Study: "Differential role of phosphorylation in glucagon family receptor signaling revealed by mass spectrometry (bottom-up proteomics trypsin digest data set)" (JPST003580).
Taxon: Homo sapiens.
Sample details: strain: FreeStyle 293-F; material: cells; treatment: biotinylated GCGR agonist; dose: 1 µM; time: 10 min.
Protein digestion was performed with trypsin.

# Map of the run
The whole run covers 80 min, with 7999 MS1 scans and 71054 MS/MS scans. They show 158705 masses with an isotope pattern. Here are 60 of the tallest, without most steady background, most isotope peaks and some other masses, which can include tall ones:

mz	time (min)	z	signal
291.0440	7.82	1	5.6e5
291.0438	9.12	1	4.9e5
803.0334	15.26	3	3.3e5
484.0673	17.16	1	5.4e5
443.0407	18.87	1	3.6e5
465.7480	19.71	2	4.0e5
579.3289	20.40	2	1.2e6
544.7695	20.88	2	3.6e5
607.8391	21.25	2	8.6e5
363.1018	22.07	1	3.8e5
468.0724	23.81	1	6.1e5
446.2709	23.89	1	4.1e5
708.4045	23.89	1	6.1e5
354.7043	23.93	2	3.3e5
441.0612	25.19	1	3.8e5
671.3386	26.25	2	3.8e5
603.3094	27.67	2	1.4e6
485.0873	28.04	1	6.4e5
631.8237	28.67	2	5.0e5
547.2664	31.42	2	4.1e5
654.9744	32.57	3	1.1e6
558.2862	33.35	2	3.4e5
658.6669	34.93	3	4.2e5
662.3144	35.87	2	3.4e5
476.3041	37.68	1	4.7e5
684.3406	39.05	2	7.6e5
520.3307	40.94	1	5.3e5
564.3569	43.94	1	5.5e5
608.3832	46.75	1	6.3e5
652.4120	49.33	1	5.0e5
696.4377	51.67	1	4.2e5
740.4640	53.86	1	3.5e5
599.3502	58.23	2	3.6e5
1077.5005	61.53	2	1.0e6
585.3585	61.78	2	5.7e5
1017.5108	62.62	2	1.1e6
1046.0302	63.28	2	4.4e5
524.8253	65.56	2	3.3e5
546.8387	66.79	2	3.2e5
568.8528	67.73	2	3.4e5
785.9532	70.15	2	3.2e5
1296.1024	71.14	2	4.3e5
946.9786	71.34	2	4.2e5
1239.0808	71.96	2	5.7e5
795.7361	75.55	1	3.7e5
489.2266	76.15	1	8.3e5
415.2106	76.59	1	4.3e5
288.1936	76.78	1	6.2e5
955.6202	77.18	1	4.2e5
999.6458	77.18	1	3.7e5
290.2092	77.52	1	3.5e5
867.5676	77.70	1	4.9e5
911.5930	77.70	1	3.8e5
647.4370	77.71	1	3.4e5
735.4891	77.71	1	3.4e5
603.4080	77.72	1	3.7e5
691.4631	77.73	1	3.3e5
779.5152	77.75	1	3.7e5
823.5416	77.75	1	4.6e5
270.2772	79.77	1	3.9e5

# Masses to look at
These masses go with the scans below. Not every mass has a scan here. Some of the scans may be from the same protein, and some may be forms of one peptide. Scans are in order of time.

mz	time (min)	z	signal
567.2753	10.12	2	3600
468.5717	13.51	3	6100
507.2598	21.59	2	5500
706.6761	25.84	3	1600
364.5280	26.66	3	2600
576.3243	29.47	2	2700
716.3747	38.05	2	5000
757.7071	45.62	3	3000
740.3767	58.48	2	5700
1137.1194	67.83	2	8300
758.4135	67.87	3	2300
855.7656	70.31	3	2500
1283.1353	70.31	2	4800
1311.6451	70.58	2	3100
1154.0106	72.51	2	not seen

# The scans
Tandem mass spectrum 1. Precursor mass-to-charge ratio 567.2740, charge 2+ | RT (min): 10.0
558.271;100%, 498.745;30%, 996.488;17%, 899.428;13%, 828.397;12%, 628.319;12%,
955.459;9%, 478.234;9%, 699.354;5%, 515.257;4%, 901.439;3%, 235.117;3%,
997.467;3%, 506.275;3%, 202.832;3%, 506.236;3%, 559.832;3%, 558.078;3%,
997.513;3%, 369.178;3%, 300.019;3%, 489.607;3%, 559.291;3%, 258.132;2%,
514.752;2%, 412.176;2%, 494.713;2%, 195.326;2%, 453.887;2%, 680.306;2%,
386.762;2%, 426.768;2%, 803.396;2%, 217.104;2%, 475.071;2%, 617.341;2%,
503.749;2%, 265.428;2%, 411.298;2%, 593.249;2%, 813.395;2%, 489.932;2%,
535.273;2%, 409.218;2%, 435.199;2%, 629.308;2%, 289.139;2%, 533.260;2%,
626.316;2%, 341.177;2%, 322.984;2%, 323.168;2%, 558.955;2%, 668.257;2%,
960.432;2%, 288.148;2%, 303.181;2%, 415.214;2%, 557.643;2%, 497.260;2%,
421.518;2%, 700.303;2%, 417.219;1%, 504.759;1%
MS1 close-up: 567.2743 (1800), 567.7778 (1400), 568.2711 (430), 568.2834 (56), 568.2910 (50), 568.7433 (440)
Identified fragments: 217.10 b2-H2O, 235.12 b2, 288.15 b3-H2O, 303.18 y3, 369.18 int(PAEA), 417.22 y4, 435.20 b4, 498.75 y10^2, 506.24 b5, 558.27 precursor-H2O^2, 628.32 y6, 699.35 y7, 700.30 b7-NH3, 828.40 y8, 899.43 y9, 996.49 y10
Putative peptide: HPAEAPNNGAR (0.99)
From: Insulin receptor substrate 4 (IRS4, O14654)

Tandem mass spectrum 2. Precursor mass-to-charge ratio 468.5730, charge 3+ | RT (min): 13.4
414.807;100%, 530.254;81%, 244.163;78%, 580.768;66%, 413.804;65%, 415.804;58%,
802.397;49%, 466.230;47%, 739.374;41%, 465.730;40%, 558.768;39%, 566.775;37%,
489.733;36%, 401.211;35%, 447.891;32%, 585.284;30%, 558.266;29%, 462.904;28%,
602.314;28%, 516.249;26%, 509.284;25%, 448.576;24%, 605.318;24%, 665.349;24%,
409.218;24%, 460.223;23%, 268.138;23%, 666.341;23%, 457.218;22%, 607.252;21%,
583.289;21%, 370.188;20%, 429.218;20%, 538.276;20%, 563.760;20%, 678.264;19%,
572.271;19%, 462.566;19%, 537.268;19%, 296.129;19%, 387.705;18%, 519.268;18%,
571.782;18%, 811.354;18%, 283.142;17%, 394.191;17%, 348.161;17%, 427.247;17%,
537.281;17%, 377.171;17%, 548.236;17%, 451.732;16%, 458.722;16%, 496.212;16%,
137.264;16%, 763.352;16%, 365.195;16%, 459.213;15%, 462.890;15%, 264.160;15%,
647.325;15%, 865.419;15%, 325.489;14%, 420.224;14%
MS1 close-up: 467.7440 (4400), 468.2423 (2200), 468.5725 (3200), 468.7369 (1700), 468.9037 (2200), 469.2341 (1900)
Identified fragments: 244.16 y2, 268.14 a2, 370.19 y6^2, 409.22 b3, 457.22 b7-NH3^2, 462.57 precursor-H2O^3, 462.89 precursor-NH3^3, 462.90 precursor-H2O^3 M+1, 465.73 b7^2, 466.23 b7^2 M+1, 489.73 y8-NH3^2, 496.21 int(HQET), 509.28 a4, 519.27 b4-H2O, 530.25 b8^2, 537.28 b4, 572.27 b9-NH3^2, 580.77 b9^2, 585.28 y5-NH3, 602.31 y5, 605.32 y10^2, 647.33 b5-H2O, 665.35 b5, 739.37 y6, 802.40 b6
Putative peptide: H[+57.0215]TLQQHQETPK (0.45); else [+57.0215]-HTLQQHQETPK (0.40)
From: FMR1-interacting protein NUFIP2 (NUFIP2, Q7Z417)

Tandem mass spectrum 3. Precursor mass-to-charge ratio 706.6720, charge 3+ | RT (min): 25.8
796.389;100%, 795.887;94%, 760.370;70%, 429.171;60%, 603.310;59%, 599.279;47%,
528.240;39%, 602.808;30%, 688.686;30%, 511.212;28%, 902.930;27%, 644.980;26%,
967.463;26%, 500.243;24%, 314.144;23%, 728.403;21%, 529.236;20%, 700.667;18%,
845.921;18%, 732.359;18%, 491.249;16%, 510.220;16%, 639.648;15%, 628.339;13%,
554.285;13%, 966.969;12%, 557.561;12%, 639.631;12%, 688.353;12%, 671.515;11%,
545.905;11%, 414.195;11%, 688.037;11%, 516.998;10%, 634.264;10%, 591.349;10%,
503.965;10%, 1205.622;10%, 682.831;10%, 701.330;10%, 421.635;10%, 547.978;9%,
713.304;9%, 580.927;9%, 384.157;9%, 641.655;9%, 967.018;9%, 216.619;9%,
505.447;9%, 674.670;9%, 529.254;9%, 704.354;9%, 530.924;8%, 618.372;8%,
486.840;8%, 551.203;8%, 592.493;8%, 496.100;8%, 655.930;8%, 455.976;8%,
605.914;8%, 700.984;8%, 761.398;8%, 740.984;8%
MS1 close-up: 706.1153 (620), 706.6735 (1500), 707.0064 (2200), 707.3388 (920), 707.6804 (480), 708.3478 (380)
Identified fragments: 314.14 b3, 414.20 int(AQDV), 429.17 b4, 500.24 a5, 511.21 b5-NH3, 528.24 b5, 554.29 y11^2, 599.28 b6, 602.81 y12^2, 644.98 y20^3, 700.67 precursor-H2O^3, 728.40 y7, 760.37 y16^2, 795.89 y17^2, 796.39 y17^2 M+1, 902.93 y19^2, 966.97 y20^2, 967.46 y20^2 M+1
Putative peptide: [+57.0215]-GAQDVAGGSNPGAHNPSANLAR (0.40)
From: Insulin receptor substrate 4 (IRS4, O14654), if the peptide is right

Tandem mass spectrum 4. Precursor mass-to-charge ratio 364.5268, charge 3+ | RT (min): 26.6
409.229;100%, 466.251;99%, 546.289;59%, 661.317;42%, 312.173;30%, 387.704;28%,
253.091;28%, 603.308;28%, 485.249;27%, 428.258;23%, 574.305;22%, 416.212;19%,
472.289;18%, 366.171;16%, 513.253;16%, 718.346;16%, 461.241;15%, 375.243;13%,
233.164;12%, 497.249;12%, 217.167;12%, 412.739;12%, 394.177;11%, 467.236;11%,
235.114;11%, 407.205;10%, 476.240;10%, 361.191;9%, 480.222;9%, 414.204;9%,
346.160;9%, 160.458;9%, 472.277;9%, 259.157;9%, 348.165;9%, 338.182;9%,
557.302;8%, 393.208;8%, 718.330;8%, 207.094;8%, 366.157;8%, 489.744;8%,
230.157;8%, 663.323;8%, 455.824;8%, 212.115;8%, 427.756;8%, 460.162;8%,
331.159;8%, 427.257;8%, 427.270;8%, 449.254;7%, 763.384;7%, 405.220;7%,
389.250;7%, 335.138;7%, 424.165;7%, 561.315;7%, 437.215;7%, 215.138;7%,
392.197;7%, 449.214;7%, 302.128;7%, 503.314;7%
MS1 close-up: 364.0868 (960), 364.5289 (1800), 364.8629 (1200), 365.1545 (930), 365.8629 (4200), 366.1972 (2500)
Identified fragments: 331.16 y5^2, 387.70 y6^2, 461.24 y7^2, 546.29 precursor^2, 603.31 b6, 661.32 y5
Putative peptide: GIFLGDQWR (0.90)
From: Pumilio homolog 1 (PUM1, Q14671)

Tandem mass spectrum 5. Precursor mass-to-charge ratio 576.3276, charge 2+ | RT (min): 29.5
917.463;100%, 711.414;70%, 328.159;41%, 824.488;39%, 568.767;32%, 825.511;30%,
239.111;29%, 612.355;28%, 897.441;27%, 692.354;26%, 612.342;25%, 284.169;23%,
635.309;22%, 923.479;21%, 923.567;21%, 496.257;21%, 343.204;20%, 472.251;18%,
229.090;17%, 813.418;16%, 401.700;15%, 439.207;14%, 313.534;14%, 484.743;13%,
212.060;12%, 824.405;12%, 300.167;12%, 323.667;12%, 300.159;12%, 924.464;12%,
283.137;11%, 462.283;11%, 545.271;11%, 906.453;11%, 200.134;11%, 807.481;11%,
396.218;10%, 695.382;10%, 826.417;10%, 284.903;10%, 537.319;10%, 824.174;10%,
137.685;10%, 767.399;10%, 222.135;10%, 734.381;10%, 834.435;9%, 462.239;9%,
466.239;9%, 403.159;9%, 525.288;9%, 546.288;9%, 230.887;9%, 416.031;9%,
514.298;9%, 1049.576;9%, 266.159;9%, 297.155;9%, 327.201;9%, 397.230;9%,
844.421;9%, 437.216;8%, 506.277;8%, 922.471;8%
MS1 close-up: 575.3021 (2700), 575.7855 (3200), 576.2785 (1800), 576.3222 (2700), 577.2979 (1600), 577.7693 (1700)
Identified fragments: 229.09 b2, 266.16 y2-H2O, 284.17 y2, 300.17 a3, 327.20 int(NVL), 328.16 b3, 462.28 y8^2, 466.24 int(LSQH), 612.34 y5, 711.41 y6, 807.48 y7-NH3, 824.49 y7, 923.57 y8
Putative peptide: [+57.0215]-GNVLVLSQHK (0.65)
From: Pumilio homolog 1 (PUM1, Q14671), if the peptide is right

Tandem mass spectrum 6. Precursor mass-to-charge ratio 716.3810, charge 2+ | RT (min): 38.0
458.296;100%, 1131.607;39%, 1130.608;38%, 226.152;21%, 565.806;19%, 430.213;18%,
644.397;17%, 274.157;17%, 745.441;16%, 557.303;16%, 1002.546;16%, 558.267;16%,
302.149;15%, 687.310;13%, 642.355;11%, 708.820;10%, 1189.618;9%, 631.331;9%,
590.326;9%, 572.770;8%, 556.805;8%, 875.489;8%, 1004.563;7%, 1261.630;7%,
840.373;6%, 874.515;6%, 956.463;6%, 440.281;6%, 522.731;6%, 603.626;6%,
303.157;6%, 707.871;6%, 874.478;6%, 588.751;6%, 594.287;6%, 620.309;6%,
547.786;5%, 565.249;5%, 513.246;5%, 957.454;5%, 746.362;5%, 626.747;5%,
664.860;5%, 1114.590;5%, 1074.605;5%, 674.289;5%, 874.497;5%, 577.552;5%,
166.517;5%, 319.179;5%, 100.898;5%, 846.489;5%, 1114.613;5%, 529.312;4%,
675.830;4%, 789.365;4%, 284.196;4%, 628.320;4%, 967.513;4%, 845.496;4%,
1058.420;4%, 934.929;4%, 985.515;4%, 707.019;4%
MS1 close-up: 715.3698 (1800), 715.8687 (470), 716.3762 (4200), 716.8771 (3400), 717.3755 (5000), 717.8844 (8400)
Identified fragments: 274.16 a2, 302.15 b2, 430.21 b3, 440.28 y4-H2O, 458.30 y4, 556.81 y10-H2O^2, 557.30 y10-NH3^2, 558.27 b4, 565.81 y10^2, 631.33 y11^2, 644.40 y6, 687.31 b5, 707.87 precursor-NH3^2, 745.44 y7, 874.50 y8, 956.46 b8-H2O, 957.45 b8-NH3, 985.52 y9-NH3, 1002.55 y9, 1130.61 y10, 1131.61 y10 M+1, 1261.63 y11
Putative peptide: [+57.0215]-IMQQETSVPTLK (0.85)
From: FMR1-interacting protein NUFIP2 (NUFIP2, Q7Z417)

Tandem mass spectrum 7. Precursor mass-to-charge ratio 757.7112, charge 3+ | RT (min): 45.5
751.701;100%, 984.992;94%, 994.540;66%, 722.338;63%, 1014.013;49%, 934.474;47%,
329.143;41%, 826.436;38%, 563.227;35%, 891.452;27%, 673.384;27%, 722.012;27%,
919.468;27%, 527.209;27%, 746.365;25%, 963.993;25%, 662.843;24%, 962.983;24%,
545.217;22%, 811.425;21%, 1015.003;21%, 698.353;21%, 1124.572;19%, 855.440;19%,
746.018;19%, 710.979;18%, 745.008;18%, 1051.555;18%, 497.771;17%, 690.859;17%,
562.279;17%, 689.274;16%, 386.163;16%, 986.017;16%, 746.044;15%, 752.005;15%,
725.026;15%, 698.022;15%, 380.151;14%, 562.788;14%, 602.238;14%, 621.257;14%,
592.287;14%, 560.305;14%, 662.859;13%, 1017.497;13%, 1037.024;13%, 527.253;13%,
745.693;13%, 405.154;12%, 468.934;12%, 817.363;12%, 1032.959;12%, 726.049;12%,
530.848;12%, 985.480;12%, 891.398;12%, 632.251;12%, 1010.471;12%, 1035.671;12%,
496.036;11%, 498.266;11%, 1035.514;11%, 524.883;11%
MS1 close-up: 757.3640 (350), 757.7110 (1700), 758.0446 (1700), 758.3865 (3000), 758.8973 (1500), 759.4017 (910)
Identified fragments: 329.14 b4-H2O, 497.77 y9^2, 545.22 b6-H2O, 560.31 y5, 563.23 b6, 632.25 b7-H2O, 673.38 y6, 689.27 b8-H2O, 690.86 y12^2, 751.70 precursor-H2O^3, 811.43 y15^2, 891.40 b10, 919.47 y17^2, 962.98 y18^2, 994.54 y9
Putative peptide: SGTTSESGALSLE[+57.0215]PSHIGDLQK (0.30); else SGTTSESGALSLEPSH[+57.0215]IGDLQK (0.05)
From: FMR1-interacting protein NUFIP2 (NUFIP2, Q7Z417), if the peptide is right

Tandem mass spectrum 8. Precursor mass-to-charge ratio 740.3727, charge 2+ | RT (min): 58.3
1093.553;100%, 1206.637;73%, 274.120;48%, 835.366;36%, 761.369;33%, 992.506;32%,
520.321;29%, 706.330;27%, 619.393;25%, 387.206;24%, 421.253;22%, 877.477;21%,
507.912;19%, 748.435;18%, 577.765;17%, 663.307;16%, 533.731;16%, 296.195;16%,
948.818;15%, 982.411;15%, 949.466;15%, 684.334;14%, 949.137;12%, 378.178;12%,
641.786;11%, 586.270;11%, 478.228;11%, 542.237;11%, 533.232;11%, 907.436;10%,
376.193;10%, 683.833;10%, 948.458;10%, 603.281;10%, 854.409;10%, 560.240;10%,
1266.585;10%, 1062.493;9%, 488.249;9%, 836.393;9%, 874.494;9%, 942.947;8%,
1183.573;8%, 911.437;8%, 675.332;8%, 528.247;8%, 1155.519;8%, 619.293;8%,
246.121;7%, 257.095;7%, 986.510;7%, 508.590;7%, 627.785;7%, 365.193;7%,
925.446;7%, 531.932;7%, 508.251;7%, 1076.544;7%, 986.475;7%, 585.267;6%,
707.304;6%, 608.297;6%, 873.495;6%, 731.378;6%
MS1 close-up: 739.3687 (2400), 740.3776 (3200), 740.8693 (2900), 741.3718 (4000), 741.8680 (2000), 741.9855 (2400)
Identified fragments: 274.12 b2, 387.21 b3, 421.25 y3, 488.25 b4, 520.32 y4, 585.27 b5-H2O, 603.28 b5, 619.39 y5, 675.33 y11-NH3^2, 683.83 y11^2, 684.33 y11^2 M+1, 731.38 precursor-H2O^2, 748.44 y6, 877.48 y7, 992.51 y8, 1093.55 y9, 1206.64 y10
Putative peptide: LC[+57.0215]LTDEEVVFVR (0.99)
From: Insulin receptor substrate 4 (IRS4, O14654)

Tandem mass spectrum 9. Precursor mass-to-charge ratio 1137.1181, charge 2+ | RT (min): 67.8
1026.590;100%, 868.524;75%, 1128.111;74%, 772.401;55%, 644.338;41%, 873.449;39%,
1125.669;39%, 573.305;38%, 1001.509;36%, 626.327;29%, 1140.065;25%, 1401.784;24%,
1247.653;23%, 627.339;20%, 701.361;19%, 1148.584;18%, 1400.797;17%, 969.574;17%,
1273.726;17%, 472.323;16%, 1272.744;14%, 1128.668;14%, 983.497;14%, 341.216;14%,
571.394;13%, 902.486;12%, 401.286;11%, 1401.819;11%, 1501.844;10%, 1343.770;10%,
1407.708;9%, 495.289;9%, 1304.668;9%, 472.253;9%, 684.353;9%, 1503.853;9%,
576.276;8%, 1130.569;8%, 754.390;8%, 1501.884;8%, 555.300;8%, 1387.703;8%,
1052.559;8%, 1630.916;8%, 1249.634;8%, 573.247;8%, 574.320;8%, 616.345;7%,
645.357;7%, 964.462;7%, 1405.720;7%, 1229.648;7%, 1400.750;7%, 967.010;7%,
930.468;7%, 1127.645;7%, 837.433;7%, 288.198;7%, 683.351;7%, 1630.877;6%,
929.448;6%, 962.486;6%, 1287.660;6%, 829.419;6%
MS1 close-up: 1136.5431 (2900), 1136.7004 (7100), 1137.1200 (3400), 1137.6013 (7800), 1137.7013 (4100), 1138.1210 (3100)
Identified fragments: 288.20 y2, 341.22 b4, 401.29 y3, 472.25 b5, 472.32 y4, 555.30 b6-H2O, 571.39 y5, 573.31 b6, 616.35 a7, 626.33 b7-H2O, 644.34 b7, 683.35 b8-H2O, 701.36 b8, 754.39 b9-H2O, 772.40 b9, 868.52 y8, 873.45 b10, 930.47 b11, 967.01 y20^2, 969.57 y9, 983.50 b12-H2O, 1001.51 b12, 1026.59 y10, 1125.67 y11, 1128.11 precursor-H2O^2, 1130.57 b13-H2O, 1148.58 b13, 1229.65 b14-H2O, 1247.65 b14, 1272.74 y12, 1304.67 b15, 1343.77 y13, 1387.70 b16-H2O, 1400.80 y14, 1405.72 b16, 1501.84 y15
Putative peptide: AVIGMTAGATGAFVGTPAEVALIR (0.99)
From: Mitochondrial 2-oxoglutarate/malate carrier protein (SLC25A11, Q02978)

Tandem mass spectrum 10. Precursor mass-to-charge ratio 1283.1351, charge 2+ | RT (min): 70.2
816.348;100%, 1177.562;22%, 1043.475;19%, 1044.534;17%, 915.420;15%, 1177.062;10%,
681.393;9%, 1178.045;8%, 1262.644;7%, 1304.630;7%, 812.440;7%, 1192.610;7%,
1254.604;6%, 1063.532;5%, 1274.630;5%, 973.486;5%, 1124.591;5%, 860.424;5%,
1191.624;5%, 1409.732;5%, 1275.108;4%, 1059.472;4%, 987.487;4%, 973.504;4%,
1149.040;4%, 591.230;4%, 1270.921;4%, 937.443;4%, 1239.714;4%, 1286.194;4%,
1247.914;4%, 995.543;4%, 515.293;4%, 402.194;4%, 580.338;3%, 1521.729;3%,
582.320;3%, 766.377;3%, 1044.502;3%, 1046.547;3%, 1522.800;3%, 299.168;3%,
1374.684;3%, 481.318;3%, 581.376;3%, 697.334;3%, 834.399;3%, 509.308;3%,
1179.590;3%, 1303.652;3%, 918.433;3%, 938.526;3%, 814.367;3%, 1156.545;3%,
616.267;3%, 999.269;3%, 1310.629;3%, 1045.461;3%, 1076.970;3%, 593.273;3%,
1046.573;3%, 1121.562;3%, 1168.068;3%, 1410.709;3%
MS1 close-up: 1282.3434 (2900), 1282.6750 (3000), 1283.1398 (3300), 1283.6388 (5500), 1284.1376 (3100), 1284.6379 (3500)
Identified fragments: 509.31 b5, 580.34 b6, 591.23 y5, 681.39 b7, 816.35 y7, 915.42 y8, 973.50 b9, 1043.48 y9, 1044.53 b10, 1156.55 y10, 1168.07 y21-H2O^2, 1177.06 y21^2, 1177.56 y21^2 M+1, 1191.62 b11, 1262.64 b12, 1274.63 precursor-NH3^2, 1303.65 y11, 1374.68 y12, 1409.73 b13, 1521.73 y13, 1522.80 b14
Putative peptide: VLPAQATEYAFAFIQVPQDDDAR (0.99)
From: Staphylococcal nuclease domain-containing protein 1 (SND1, Q7KZF4)

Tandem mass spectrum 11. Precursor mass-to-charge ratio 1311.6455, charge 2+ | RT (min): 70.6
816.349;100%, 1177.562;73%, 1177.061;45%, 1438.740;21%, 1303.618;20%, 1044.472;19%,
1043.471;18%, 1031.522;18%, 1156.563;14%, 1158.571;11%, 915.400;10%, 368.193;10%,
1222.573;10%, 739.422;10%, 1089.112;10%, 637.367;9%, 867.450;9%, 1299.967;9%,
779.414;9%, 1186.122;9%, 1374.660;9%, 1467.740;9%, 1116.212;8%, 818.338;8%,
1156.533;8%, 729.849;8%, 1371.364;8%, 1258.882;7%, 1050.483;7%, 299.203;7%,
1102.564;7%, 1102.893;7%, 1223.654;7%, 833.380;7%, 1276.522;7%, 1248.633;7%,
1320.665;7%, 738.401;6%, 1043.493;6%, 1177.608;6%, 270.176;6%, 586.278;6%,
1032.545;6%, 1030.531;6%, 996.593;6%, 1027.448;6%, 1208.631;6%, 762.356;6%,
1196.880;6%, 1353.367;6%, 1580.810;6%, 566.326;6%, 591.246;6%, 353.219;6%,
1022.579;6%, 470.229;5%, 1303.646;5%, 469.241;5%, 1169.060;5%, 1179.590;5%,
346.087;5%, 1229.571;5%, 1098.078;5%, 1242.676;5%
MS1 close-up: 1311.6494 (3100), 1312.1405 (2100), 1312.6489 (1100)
Against scan 10, this peptide measures about 57.02 Da heavier. The peaks in common include scan 10's y7, y8, y9, y10, y12 and y21^2. Moved by the same mass: scan 10's b5 to 566.33, b6 to 637.37, b7 to 738.40, b9 to 1030.53, b11 to 1248.63.
Identified fragments: 346.09 int(DDD), 368.19 int(PAQA), 469.24 int(PAQAT), 566.33 b5, 591.25 y5, 637.37 b6, 738.40 b7, 816.35 y7, 867.45 b8, 915.40 y8, 1030.53 b9, 1043.47 y9, 1044.47 y9 M+1, 1156.56 y10, 1177.06 y21^2, 1177.56 y21^2 M+1, 1248.63 b11, 1303.62 y11, 1374.66 y12
Putative peptide: [+57.0215]-VLPAQATEYAFAFIQVPQDDDAR (0.70)
From: Staphylococcal nuclease domain-containing protein 1 (SND1, Q7KZF4), if the peptide is right

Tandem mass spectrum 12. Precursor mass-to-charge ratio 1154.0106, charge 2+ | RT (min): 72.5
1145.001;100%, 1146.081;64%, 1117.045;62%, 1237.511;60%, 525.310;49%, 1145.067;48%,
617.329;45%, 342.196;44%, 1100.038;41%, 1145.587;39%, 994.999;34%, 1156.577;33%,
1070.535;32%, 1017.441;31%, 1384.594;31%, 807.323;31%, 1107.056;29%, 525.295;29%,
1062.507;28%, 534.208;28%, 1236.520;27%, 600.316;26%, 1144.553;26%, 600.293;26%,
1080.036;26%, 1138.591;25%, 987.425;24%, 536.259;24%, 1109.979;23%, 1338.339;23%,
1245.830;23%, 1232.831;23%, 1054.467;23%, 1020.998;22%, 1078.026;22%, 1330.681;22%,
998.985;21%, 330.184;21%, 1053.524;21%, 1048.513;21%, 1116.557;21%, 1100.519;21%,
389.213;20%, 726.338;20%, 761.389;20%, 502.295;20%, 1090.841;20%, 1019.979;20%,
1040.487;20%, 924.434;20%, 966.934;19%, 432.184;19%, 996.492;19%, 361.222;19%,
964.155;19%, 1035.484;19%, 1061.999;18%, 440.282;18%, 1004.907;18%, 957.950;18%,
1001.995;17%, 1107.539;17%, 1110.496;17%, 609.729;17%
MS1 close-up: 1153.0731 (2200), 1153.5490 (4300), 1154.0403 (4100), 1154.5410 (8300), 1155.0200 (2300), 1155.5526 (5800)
Identified fragments: 361.22 a3, 389.21 b3, 502.30 b4, 534.21 y4, 600.29 b5-NH3, 617.33 b5, 761.39 b7, 807.32 y6, 924.43 b8, 1017.44 y8-NH3, 1053.52 b9-H2O, 1054.47 b9-NH3, 1145.00 precursor-H2O^2, 1236.52 y10
Putative peptide: QFLLDSGYFSDNILC[+57.0215]HFC[+57.0215]A (0.60)
From: Mitochondrial 2-oxoglutarate/malate carrier protein (SLC25A11, Q02978), if the peptide is right

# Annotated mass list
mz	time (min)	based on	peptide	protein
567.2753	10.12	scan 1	HPAEAPNNGAR	IRS4
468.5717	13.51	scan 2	H[+57.0215]TLQQHQETPK (site uncertain)	NUFIP2
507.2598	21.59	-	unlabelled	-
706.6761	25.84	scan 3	[+57.0215]-GAQDVAGGSNPGAHNPSANLAR (only a guess)	IRS4, if the peptide is right
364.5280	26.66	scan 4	GIFLGDQWR	PUM1
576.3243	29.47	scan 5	[+57.0215]-GNVLVLSQHK (uncertain)	PUM1, if the peptide is right
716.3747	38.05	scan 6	[+57.0215]-IMQQETSVPTLK	NUFIP2
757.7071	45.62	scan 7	SGTTSESGALSLE[+57.0215]PSHIGDLQK (only a guess)	NUFIP2, if the peptide is right
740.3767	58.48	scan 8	LC[+57.0215]LTDEEVVFVR	IRS4
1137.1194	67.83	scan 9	AVIGMTAGATGAFVGTPAEVALIR	SLC25A11
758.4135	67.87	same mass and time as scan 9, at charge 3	AVIGMTAGATGAFVGTPAEVALIR	SLC25A11
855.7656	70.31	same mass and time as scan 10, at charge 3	VLPAQATEYAFAFIQVPQDDDAR	SND1
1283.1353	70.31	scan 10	VLPAQATEYAFAFIQVPQDDDAR	SND1
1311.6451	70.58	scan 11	[+57.0215]-VLPAQATEYAFAFIQVPQDDDAR (uncertain)	SND1, if the peptide is right
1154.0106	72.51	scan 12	QFLLDSGYFSDNILC[+57.0215]HFC[+57.0215]A (uncertain)	SLC25A11, if the peptide is right

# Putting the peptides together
- Scans 1 and 8: 2 peptides of Insulin receptor substrate 4 (IRS4, O14654). These scans cover residues 256-267 and 445-455 of its 1257 residues. Scan 3 may belong here too.
- Scans 2 and 6: 2 peptides of FMR1-interacting protein NUFIP2 (NUFIP2, Q7Z417). These scans cover residues 79-89 and 244-255 of its 695 residues. Scan 7 may belong here too.